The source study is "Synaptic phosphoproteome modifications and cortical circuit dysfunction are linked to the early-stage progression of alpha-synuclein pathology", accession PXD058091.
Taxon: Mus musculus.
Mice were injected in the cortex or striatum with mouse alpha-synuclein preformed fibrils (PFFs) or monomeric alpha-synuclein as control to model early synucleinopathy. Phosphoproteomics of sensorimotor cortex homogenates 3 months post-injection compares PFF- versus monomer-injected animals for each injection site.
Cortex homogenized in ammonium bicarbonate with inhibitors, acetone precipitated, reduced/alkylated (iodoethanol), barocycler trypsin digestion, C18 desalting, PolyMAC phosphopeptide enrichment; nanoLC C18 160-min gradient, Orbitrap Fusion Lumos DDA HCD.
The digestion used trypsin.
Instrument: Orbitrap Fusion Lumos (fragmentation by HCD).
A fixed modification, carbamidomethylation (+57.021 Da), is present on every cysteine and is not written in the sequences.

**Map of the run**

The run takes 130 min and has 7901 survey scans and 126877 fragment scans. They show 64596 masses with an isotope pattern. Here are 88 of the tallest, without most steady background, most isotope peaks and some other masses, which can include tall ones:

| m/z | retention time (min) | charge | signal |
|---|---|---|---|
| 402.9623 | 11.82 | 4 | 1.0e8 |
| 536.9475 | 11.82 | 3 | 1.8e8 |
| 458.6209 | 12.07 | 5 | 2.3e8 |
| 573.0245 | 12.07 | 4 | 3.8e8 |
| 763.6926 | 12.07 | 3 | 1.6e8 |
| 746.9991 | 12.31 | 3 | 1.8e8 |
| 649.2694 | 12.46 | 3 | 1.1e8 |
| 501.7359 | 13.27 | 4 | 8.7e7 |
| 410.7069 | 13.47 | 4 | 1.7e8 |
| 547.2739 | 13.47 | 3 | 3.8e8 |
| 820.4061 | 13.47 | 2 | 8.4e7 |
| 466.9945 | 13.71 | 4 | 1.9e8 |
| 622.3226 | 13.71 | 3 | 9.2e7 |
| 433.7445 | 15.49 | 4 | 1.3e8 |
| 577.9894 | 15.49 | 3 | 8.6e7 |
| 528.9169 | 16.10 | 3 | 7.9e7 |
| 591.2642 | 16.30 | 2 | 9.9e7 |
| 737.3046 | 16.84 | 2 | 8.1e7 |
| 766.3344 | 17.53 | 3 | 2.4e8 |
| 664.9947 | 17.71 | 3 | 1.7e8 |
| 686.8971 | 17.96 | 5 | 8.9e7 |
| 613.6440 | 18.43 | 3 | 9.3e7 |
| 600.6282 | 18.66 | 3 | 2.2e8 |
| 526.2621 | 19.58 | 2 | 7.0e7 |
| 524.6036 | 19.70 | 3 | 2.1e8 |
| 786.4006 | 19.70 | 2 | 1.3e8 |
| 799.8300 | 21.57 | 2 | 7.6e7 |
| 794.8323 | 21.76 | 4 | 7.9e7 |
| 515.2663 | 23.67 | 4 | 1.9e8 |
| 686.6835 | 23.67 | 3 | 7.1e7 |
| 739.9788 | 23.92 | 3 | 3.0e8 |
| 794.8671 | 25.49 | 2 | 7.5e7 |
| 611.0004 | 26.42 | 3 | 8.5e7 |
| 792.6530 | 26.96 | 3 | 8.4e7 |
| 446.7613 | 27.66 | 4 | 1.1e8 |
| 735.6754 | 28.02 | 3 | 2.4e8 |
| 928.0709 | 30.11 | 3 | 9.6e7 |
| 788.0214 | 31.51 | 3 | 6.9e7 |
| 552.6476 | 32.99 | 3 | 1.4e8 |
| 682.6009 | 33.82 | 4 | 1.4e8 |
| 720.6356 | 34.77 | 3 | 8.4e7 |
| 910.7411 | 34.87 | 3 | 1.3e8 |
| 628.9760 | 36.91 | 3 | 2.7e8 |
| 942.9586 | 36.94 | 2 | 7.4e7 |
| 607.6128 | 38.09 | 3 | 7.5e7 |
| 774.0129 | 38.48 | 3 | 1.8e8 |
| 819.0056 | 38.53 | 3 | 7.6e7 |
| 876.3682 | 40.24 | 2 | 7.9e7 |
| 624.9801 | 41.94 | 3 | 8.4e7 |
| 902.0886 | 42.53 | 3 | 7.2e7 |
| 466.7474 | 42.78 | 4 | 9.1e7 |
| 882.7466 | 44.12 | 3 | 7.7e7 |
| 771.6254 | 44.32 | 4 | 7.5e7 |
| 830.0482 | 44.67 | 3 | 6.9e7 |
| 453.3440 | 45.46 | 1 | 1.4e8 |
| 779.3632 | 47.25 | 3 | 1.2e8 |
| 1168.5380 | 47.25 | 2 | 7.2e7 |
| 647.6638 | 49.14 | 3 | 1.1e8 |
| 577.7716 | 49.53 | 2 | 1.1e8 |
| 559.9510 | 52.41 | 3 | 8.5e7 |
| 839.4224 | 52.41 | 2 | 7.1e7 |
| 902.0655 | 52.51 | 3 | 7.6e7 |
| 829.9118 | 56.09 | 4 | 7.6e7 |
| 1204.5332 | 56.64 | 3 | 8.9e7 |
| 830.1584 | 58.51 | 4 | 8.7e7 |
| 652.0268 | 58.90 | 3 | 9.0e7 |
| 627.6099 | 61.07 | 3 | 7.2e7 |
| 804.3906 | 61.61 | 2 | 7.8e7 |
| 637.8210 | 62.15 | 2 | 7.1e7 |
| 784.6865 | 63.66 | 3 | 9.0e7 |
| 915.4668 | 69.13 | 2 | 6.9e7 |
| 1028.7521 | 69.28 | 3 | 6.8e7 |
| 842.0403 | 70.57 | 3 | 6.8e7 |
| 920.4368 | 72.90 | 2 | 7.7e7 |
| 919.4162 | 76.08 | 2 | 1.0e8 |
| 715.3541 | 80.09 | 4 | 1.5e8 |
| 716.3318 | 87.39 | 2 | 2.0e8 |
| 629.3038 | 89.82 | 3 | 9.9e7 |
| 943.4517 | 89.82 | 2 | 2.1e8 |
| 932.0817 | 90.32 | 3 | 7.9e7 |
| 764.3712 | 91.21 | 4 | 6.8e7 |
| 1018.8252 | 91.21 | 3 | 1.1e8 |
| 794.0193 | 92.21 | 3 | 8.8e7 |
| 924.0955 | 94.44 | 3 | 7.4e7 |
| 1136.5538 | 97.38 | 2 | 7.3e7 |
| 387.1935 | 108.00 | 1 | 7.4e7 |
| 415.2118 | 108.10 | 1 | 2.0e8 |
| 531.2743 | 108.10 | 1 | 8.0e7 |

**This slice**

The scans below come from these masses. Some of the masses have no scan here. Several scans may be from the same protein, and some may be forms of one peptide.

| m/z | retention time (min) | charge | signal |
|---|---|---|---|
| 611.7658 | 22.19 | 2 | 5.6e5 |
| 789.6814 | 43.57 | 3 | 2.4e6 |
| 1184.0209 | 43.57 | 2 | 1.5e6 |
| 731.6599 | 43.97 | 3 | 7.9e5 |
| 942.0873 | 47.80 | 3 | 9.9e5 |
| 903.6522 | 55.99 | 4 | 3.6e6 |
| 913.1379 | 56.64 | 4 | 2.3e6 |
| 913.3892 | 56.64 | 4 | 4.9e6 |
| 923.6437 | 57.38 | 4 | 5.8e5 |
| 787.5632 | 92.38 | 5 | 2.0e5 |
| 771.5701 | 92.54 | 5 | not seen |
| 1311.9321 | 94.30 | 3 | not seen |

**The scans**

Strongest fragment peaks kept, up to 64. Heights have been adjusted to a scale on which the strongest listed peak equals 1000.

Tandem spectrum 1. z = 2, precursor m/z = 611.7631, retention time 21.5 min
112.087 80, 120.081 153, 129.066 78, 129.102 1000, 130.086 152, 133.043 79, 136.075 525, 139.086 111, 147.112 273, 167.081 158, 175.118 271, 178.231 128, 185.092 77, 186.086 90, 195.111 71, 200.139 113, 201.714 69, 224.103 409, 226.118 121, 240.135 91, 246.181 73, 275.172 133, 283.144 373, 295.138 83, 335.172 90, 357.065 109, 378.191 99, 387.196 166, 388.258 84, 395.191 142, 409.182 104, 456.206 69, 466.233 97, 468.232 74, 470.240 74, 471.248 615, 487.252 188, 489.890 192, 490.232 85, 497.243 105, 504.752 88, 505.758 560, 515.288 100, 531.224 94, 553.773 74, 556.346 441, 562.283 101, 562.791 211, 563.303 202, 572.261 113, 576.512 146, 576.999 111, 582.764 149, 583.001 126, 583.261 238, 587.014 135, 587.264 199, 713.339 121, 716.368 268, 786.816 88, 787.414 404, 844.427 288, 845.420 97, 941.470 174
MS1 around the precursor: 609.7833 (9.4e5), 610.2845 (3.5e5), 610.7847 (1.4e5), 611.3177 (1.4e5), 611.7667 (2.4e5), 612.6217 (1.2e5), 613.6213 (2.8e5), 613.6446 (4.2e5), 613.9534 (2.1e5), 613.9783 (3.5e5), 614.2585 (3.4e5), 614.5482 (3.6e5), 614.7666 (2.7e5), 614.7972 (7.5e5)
Peak assignments:
147.112: y1+ +K
275.172: y3+ +GA
388.258: y4+ +L
556.346: y6+ +PA
716.368: y7+ +C
787.414: y8+ +A
844.427: y9+ +G
941.470: y10+ +P
471.248: y10++
583.261: y12++ +GS(+79.97)
129.102: y1-H2O+
130.086: y1-NH3+
200.139: y2-H2O+
505.758: y11-H3PO4++
409.182: b6-H3PO4+
562.791: p-H3PO4++
226.118: int PGA
133.043: immonium C(cam)
Candidates, best first:
1. GGS(+79.97)PGACPALGAK (good, 90%)
Source protein: Reticulon-3 (Rtn3, Q9ES97)

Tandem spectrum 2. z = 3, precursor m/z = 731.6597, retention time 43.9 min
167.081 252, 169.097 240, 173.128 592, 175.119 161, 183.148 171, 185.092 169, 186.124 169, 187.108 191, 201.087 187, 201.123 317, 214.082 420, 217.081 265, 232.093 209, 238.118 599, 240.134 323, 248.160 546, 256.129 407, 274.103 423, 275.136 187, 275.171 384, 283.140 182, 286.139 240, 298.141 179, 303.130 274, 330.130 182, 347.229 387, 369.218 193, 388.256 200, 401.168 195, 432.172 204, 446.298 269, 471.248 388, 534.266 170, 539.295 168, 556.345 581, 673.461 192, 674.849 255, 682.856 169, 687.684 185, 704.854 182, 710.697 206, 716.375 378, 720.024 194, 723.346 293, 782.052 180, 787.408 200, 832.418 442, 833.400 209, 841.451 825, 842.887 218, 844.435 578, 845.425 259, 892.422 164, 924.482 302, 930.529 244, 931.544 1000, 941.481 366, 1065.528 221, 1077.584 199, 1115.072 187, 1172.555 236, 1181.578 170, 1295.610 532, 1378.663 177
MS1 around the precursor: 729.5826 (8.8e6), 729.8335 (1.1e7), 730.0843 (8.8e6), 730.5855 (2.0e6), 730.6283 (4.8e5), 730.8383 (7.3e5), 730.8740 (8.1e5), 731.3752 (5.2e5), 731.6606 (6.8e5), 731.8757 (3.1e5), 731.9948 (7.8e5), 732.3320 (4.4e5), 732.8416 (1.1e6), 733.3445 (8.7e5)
Compared with scan 1, the neutral mass is about 970.45 Da heavier. The peaks in common include that scan's y3+, y4+, y6+, y7+, y8+, y9+, y10+ and y10++.
Peak assignments:
275.171: y3+ +GAK
388.256: y4+ +L
556.345: y6+ +PA
716.375: y7+ +C
787.408: y8+ +A
844.435: y9+ +G
941.481: y10+ +P
471.248: y10++
232.093: b3+ +SSG
303.130: b4+ +A
432.172: b5+ +E
201.123: y2-NH3+
534.266: y12-H3PO4++
1181.578: y14-H3PO4+
1295.610: y16-H3PO4+
704.854: y17-H3PO4++
832.418: y20-H3PO4++
214.082: b3-H2O+
275.136: a4+
238.118: int PSA-H2O
256.129: int PSA
298.141: int AEP
Candidates, best first:
1. SSGAEPSALGGGGGS(+79.97)PGACPALGAK (firm, 98%)
Source protein: Reticulon-3 (Rtn3, Q9ES97)

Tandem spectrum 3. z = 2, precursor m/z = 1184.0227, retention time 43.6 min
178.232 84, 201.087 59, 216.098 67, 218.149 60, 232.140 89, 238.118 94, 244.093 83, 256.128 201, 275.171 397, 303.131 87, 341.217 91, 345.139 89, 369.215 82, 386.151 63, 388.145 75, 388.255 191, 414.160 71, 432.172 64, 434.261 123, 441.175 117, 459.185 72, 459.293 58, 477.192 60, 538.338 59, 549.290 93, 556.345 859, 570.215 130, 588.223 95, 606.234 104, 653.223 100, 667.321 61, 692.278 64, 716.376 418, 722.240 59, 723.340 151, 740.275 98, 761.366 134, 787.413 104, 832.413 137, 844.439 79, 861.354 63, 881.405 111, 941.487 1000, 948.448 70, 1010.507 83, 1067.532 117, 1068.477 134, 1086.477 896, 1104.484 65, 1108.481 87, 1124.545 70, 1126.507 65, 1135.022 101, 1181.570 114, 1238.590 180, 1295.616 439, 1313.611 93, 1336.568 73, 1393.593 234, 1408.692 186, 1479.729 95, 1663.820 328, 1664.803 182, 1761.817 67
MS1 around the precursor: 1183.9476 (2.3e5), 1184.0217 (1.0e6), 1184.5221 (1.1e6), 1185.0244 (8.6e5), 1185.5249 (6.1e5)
Relative to scan 2, this peptide measures about 174.07 Da heavier. Recurring here: scan 2's y3+, y4+, y6+, y7+, y8+, y9+ and y10+. Moved by the same mass: that scan's b4+ to 477.192 (b6+ here), b5+ to 606.234 (b7+ here).
Peak assignments:
218.149: y2+ +AK
275.171: y3+ +G
388.255: y4+ +L
459.293: y5+ +A
556.345: y6+ +P
716.376: y7+ +C
787.413: y8+ +A
844.439: y9+ +G
941.487: y10+ +P
1108.481: y11+ +S(+79.97)
1336.568: y15+
1393.593: y16+ +G
1761.817: y20+
881.405: y20++
477.192: b6+
606.234: b7+ +E
861.354: b10+ +PSA
1010.507: y11-H3PO4+
1067.532: y12-H3PO4+
1124.545: y13-H3PO4+
1181.570: y14-H3PO4+
1238.590: y15-H3PO4+
1295.616: y16-H3PO4+
1408.692: y17-H3PO4+
1479.729: y18-H3PO4+
1663.820: y20-H3PO4+
832.413: y20-H3PO4++
244.093: b3-H2O+
388.145: b5-H2O+
459.185: b6-H2O+
588.223: b7-H2O+
1135.022: p-H3PO4++
201.087: int AE
216.098: int SGA
238.118: int PSA-H2O
256.128: int PSA
303.131: int SSGA
345.139: int SGAE
369.215: int PSAL
386.151: int PGAC
Candidates, best first:
1. SSSSGAEPSALGGGGGS(+79.97)PGACPALGAK (firm, 99%)
Source protein: Reticulon-3 (Rtn3, Q9ES97)

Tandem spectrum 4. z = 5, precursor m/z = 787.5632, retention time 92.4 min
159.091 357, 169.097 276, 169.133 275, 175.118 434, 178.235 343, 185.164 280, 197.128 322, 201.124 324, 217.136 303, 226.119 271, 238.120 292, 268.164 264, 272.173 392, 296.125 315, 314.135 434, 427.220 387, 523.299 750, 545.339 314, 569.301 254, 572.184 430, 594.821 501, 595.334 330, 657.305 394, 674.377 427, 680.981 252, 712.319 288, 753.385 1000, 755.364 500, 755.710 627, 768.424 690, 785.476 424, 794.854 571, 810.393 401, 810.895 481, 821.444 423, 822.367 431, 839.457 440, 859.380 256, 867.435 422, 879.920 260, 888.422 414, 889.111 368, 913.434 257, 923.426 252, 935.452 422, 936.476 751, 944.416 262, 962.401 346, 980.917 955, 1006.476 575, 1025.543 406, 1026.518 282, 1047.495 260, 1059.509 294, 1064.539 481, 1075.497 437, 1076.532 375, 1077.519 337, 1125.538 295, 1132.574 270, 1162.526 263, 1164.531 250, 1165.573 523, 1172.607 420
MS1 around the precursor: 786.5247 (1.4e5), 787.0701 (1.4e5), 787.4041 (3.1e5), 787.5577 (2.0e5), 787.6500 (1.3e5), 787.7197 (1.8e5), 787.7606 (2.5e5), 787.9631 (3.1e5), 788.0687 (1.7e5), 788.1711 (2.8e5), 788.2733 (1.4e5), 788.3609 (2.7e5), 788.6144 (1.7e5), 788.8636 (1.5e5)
Peak assignments:
226.119: b4++
712.319: b6+ +CT
962.401: b8+ +YS
1075.497: b9+ +L
1162.526: b10+ +S
794.854: b14++
1164.531: y20-H2O++
1047.495: a9+
Candidates, best first:
1. AEHICTYSLSPSELPVASVEKDS(+79.97)PES(+79.97)PFEVIIDK (speculative, 15%)
2. AEHICTYSLSPS(+79.97)ELPVASVEKDSPES(+79.97)PFEVIIDK (speculative, 10%)
3. AEHICTYSLSPS(+79.97)ELPVASVEKDS(+79.97)PESPFEVIIDK (speculative, 10%)
4. AEHICTYSLSPS(+79.97)ELPVAS(+79.97)VEKDSPESPFEVIIDK (speculative, 5%)
5. none of these (tentative, 60%)
Too few site-determining ions to place the modification firmly.
Source protein: Reticulon-3 (Rtn3, Q9ES97), if the peptide is right

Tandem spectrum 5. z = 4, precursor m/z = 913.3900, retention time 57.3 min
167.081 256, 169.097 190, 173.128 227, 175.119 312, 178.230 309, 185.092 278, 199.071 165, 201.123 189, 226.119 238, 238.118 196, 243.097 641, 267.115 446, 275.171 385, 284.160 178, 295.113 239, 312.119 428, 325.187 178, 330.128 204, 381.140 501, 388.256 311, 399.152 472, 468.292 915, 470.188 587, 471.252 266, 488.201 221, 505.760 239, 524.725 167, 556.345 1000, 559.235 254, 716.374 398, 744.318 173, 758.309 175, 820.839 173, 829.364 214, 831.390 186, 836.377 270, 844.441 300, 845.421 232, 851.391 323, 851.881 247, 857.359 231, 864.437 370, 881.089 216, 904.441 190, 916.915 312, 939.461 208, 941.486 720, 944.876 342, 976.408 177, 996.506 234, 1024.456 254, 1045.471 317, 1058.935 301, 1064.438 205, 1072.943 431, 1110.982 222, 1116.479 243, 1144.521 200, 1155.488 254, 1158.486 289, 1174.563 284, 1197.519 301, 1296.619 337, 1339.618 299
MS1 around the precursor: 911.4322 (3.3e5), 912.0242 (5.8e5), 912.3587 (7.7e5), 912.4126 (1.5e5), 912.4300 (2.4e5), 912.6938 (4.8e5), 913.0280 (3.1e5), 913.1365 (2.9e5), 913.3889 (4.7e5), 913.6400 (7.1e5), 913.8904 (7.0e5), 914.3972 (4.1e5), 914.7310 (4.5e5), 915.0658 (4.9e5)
Peak assignments:
275.171: y3+ +GAK
388.256: y4+ +L
556.345: y6+ +PA
716.374: y7+ +C
844.441: y9+ +GA
941.486: y10+ +P
471.252: y10++
201.123: y2-NH3+
505.760: y11-H3PO4++
Candidates, best first:
1. AESSAATQS(+79.97)PSVSSSSSGAEPSALGGGGGS(+79.97)PGACPALGAK via the M+1 peak (speculative, 30%)
2. none of these (fair, 70%)
Source protein: Reticulon-3 (Rtn3, Q9ES97), if the peptide is right

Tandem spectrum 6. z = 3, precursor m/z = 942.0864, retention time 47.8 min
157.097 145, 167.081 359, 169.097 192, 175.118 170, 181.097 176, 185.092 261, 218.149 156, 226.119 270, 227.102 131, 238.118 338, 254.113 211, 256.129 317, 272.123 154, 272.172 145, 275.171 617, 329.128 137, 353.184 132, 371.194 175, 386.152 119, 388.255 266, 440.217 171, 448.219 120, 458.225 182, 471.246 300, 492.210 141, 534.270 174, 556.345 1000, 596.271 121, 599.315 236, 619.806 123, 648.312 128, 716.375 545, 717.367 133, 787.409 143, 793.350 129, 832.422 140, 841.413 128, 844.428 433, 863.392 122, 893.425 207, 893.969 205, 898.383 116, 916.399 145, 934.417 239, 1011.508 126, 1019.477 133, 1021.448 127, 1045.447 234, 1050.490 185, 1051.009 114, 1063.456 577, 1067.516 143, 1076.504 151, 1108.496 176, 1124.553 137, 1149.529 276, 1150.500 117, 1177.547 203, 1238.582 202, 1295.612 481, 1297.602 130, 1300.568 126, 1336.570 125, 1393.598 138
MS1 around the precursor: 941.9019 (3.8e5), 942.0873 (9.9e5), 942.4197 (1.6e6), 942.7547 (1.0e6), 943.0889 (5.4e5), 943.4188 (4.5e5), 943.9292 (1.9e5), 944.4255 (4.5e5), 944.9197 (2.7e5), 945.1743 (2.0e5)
Compared with scan 3, the neutral mass is about 457.21 Da heavier. Shared peaks include scan 3's y4+, y6+, y7+, y8+, y9+, y11+, y15+ and y16+. Shifted by that mass: scan 3's b6+ to 934.417 (b11+ here), b7+ to 1063.456 (b12+ here).
Peak assignments:
218.149: y2+ +AK
275.171: y3+ +G
388.255: y4+ +L
556.345: y6+ +PA
716.375: y7+ +C
787.409: y8+ +A
844.428: y9+ +G
471.246: y10++ +P
1108.496: y11+ +S(+79.97)
1336.570: y15+
1393.598: y16+ +G
185.092: b2+ +SP
272.123: b3+ +S
371.194: b4+ +V
458.225: b5+ +S
934.417: b11+
1063.456: b12+ +E
1067.516: y12-H3PO4+
534.270: y12-H3PO4++
1124.553: y13-H3PO4+
1238.582: y15-H3PO4+
619.806: y15-H3PO4++
1295.612: y16-H3PO4+
648.312: y16-H3PO4++
832.422: y20-H3PO4++
167.081: b2-H2O+
254.113: b3-H2O+
353.184: b4-H2O+
440.217: b5-H2O+
916.399: b11-H2O+
1045.447: b12-H2O+
1300.568: b15-H2O+
157.097: a2+
169.097: int PA
226.119: int PGA
227.102: int EP
238.118: int PSA-H2O
256.129: int PSA
329.128: int ACP
386.152: int PGAC
Candidates, best first:
1. SPSVSSSSSGAEPSALGGGGGS(+79.97)PGACPALGAK (firm, 99%)
Source protein: Reticulon-3 (Rtn3, Q9ES97)

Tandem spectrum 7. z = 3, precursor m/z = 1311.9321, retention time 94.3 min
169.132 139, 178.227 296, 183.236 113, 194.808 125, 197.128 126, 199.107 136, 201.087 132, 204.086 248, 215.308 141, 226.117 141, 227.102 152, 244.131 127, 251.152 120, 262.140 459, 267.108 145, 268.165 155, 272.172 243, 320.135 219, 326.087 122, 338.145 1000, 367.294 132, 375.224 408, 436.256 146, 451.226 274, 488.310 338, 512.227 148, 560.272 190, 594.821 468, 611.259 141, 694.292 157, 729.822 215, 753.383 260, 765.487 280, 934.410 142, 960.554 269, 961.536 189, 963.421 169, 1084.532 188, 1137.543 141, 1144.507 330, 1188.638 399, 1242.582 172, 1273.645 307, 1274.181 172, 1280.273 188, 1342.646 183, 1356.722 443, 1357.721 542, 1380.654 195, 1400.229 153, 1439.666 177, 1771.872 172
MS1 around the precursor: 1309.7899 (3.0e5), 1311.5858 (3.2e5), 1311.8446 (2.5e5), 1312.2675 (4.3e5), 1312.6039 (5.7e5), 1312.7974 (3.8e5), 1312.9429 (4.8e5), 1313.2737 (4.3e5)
Peak assignments:
262.140: y2+ +DK
375.224: y3+ +I
488.310: y4+ +I
960.554: y8+
1273.645: y11+ +PES
201.087: b2+ +AE
338.145: b3+ +H
451.226: b4+ +I
226.117: b4++
611.259: b5+ +C
244.131: y2-H2O+
320.135: b3-H2O+
694.292: b6-H2O+
1144.507: b10-H3PO4+
268.165: int PVA
512.227: int HICT
Candidates, best first:
1. AEHICTYSLS(+79.97)PSELPVASVEKDS(+79.97)PESPFEVIIDK (speculative, 35%)
2. AEHICTYSLS(+79.97)PSELPVASVEKDSPES(+79.97)PFEVIIDK (speculative, 10%)
3. AEHICTYS(+79.97)LSPSELPVASVEKDS(+79.97)PESPFEVIIDK (speculative, 10%)
4. AEHICTYSLS(+79.97)PS(+79.97)ELPVASVEKDSPESPFEVIIDK (speculative, 5%)
5. none of these (tentative, 40%)
Too few site-determining ions to place the modification firmly.
Source protein: Reticulon-3 (Rtn3, Q9ES97), if the peptide is right

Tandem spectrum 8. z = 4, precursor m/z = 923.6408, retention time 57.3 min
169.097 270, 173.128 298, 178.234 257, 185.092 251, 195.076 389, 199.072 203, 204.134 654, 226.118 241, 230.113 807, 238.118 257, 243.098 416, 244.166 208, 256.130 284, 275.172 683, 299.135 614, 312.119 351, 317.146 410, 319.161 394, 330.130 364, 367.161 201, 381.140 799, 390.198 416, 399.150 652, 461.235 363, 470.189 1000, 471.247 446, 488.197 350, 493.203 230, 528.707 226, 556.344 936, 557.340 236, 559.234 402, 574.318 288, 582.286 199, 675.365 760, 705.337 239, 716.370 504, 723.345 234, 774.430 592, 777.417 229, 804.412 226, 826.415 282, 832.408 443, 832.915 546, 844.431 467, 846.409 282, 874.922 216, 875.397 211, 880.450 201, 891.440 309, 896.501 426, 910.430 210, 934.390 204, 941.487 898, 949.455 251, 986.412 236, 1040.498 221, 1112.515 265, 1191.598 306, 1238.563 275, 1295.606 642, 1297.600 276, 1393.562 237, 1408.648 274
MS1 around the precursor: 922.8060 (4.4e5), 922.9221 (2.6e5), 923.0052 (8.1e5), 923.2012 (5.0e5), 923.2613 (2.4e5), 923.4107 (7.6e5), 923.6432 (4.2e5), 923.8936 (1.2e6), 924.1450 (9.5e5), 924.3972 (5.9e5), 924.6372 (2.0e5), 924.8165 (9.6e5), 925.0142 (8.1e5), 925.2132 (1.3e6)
Compared with scan 6, the neutral mass is about 867.30 Da heavier. Recurring here: that scan's y3+, y6+, y7+, y9+ and y10++.
Peak assignments:
275.172: y3+ +GAK
556.344: y6+ +PAL
716.370: y7+ +C
844.431: y9+ +GA
941.487: y10+ +P
471.247: y10++
243.098: b2+ +(+42.01)-AE
330.130: b3+ +S
488.197: b5+ +SA
559.234: b6+ +A
1295.606: y16-H3PO4+
832.408: y20-H3PO4++
312.119: b3-H2O+
399.150: b4-H2O+
470.189: b5-H2O+
226.118: int PGA
230.113: int SAA
238.118: int PSA-H2O
256.130: int PSA
317.146: int SSAA
832.915: y20-H3PO4++ 13C
Candidates, best first:
1. (+42.01)-AESSAATQS(+79.97)PSVSSSSSGAEPSALGGGGGS(+79.97)PGACPALGAK (fair, 65%)
2. none of these (speculative, 35%)
Source protein: Reticulon-3 (Rtn3, Q9ES97), if the peptide is right

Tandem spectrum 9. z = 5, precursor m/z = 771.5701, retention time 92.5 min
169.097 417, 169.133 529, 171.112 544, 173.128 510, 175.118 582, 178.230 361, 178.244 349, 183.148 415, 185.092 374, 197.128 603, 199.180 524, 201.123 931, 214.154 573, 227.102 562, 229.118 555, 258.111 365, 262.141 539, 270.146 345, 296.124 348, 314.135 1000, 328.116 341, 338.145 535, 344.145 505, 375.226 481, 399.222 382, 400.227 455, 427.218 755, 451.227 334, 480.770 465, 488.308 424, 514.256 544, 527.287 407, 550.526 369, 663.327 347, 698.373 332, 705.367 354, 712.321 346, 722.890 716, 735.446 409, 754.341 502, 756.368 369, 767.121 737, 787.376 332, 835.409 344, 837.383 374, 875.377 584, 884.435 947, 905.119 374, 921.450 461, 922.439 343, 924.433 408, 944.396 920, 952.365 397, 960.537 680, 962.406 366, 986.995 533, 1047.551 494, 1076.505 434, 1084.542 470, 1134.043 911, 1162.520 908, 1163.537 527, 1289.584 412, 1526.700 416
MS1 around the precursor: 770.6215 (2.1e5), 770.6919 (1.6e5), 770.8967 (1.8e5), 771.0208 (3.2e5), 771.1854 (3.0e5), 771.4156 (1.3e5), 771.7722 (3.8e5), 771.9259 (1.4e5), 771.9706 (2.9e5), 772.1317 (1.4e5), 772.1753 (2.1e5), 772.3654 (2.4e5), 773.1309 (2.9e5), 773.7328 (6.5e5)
Peak assignments:
262.141: y2+ +DK
375.226: y3+ +I
488.308: y4+ +I
960.537: y8+
480.770: y8++
338.145: b3+ +AEH
451.227: b4+ +I
712.321: b6+ +CT
875.377: b7+ +Y
962.406: b8+ +S
1162.520: b10+ +LS
1076.505: y19-NH3++
1084.542: y20-H3PO4++
944.396: b8-H2O+
296.124: int PSE-H2O
314.135: int PSE
427.218: int PSEL
Candidates, best first:
1. AEHICTYSLSPSELPVASVEKDS(+79.97)PESPFEVIIDK (speculative, 30%)
2. AEHICTYSLSPSELPVASVEKDSPES(+79.97)PFEVIIDK (speculative, 20%)
3. AEHICTYSLSPSELPVAS(+79.97)VEKDSPESPFEVIIDK (speculative, 15%)
4. AEHICTYSLSPS(+79.97)ELPVASVEKDSPESPFEVIIDK (speculative, 15%)
5. none of these (speculative, 20%)
Too few site-determining ions to place the modification firmly.
Source protein: Reticulon-3 (Rtn3, Q9ES97), if the peptide is right

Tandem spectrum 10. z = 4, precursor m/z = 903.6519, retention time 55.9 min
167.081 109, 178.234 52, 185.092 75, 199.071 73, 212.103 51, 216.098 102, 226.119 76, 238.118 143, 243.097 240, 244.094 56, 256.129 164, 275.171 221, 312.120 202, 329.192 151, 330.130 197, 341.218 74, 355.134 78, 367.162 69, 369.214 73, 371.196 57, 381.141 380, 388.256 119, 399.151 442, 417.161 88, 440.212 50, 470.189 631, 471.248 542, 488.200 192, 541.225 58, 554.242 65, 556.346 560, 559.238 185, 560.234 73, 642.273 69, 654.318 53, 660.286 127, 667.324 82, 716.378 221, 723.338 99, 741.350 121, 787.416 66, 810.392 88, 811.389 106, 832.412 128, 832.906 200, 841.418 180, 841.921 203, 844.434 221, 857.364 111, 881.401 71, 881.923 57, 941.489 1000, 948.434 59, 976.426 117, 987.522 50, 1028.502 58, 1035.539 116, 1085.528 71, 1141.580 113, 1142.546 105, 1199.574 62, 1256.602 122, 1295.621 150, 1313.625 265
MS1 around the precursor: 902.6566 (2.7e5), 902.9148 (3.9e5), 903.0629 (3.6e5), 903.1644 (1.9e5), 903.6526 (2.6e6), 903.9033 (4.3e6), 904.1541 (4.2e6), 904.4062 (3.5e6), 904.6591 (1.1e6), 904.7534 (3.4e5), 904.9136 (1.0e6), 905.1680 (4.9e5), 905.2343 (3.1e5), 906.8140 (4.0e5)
Against scan 6, the neutral mass is about 787.34 Da heavier. The peaks in common include scan 6's y3+, y4+, y6+, y7+, y8+, y9+ and y10++.
Peak assignments:
275.171: y3+ +GAK
388.256: y4+ +L
556.346: y6+ +PA
716.378: y7+ +C
787.416: y8+ +A
844.434: y9+ +G
941.489: y10+ +P
471.248: y10++
1085.528: y12+ +GS
1199.574: y14+ +GG
1256.602: y15+ +G
1313.625: y16+ +G
841.418: y20++
243.097: b2+ +(+42.01)-AE
330.130: b3+ +S
417.161: b4+ +S
488.200: b5+ +A
559.238: b6+ +A
660.286: b7+ +T
1295.621: y16-H2O+
832.412: y20-H2O++
832.906: y20-NH3++
312.120: b3-H2O+
399.151: b4-H2O+
470.189: b5-H2O+
541.225: b6-H2O+
642.273: b7-H2O+
857.364: b9-H3PO4+
167.081: int PS-H2O
185.092: int PS
216.098: int SGA
226.119: int PGA
238.118: int PSA-H2O
256.129: int PSA
369.214: int PSAL
554.242: int PGACPA
841.921: y20++ 13C
Candidates, best first:
1. (+42.01)-AESSAATQS(+79.97)PSVSSSSSGAEPSALGGGGGSPGACPALGAK (fair, 75%)
2. (+42.01)-AESSAATQSPSVSSSSSGAEPS(+79.97)ALGGGGGSPGACPALGAK (speculative, 5%)
3. none of these (speculative, 20%)
Too few site-determining ions to place the modification firmly.
Source protein: Reticulon-3 (Rtn3, Q9ES97), if the peptide is right

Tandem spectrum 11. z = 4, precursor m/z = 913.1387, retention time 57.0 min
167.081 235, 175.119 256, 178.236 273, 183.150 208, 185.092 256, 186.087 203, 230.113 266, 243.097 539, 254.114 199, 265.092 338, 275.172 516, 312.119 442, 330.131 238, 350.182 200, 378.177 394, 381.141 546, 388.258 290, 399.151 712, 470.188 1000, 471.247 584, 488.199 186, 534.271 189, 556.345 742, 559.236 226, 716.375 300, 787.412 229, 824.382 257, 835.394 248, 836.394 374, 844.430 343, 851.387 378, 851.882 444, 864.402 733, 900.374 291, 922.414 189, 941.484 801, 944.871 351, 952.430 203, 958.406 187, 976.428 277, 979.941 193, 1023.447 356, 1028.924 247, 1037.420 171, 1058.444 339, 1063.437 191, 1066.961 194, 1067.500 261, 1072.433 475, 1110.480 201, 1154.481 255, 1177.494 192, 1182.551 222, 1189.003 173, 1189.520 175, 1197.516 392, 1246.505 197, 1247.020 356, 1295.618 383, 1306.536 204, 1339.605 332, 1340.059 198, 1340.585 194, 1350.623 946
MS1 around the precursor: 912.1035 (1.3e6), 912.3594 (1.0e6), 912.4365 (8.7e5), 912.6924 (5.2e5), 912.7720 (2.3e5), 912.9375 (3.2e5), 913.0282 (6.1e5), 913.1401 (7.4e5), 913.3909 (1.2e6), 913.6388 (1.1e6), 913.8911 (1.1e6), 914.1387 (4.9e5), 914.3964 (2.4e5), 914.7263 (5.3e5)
Peak assignments:
275.172: y3+ +GAK
388.258: y4+ +L
556.345: y6+ +PA
716.375: y7+ +C
787.412: y8+ +A
844.430: y9+ +G
941.484: y10+ +P
471.247: y10++
350.182: y7-NH3++
534.271: y12-H3PO4++
1295.618: y16-H3PO4+
230.113: int SAA
Candidates, best first:
1. AESSAATQS(+79.97)PSVSSSSSGAEPSALGGGGGS(+79.97)PGACPALGAK (speculative, 35%)
2. none of these (fair, 65%)
Source protein: Reticulon-3 (Rtn3, Q9ES97), if the peptide is right

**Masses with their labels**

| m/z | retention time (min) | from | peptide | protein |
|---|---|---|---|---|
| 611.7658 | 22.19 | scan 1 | GGS(+79.97)PGACPALGAK | Rtn3 |
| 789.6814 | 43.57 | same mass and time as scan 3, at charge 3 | SSSSGAEPSALGGGGGS(+79.97)PGACPALGAK | Rtn3 |
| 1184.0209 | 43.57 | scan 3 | SSSSGAEPSALGGGGGS(+79.97)PGACPALGAK | Rtn3 |
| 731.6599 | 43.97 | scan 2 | SSGAEPSALGGGGGS(+79.97)PGACPALGAK | Rtn3 |
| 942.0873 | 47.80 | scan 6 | SPSVSSSSSGAEPSALGGGGGS(+79.97)PGACPALGAK | Rtn3 |
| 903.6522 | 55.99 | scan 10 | (+42.01)-AESSAATQS(+79.97)PSVSSSSSGAEPSALGGGGGSPGACPALGAK (uncertain) | Rtn3, if the peptide is right |
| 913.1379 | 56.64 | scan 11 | AESSAATQS(+79.97)PSVSSSSSGAEPSALGGGGGS(+79.97)PGACPALGAK (only a guess) | Rtn3, if the peptide is right |
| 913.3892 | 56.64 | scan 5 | AESSAATQS(+79.97)PSVSSSSSGAEPSALGGGGGS(+79.97)PGACPALGAK via the M+1 peak (only a guess) | Rtn3, if the peptide is right |
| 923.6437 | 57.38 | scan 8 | (+42.01)-AESSAATQS(+79.97)PSVSSSSSGAEPSALGGGGGS(+79.97)PGACPALGAK (uncertain) | Rtn3, if the peptide is right |
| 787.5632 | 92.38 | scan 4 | AEHICTYSLSPSELPVASVEKDS(+79.97)PES(+79.97)PFEVIIDK (only a guess) | Rtn3, if the peptide is right |
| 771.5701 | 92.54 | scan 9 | AEHICTYSLSPSELPVASVEKDS(+79.97)PESPFEVIIDK (only a guess) | Rtn3, if the peptide is right |
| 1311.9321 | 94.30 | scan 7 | AEHICTYSLS(+79.97)PSELPVASVEKDS(+79.97)PESPFEVIIDK (only a guess) | Rtn3, if the peptide is right |

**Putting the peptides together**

- Scans 1, 2, 3 and 6: 4 peptides of Reticulon-3 (Rtn3, Q9ES97). These scans cover residues 10-41 of its 964 residues. Scans 4, 5, 7, 8, 9, 10 and 11 may belong here too.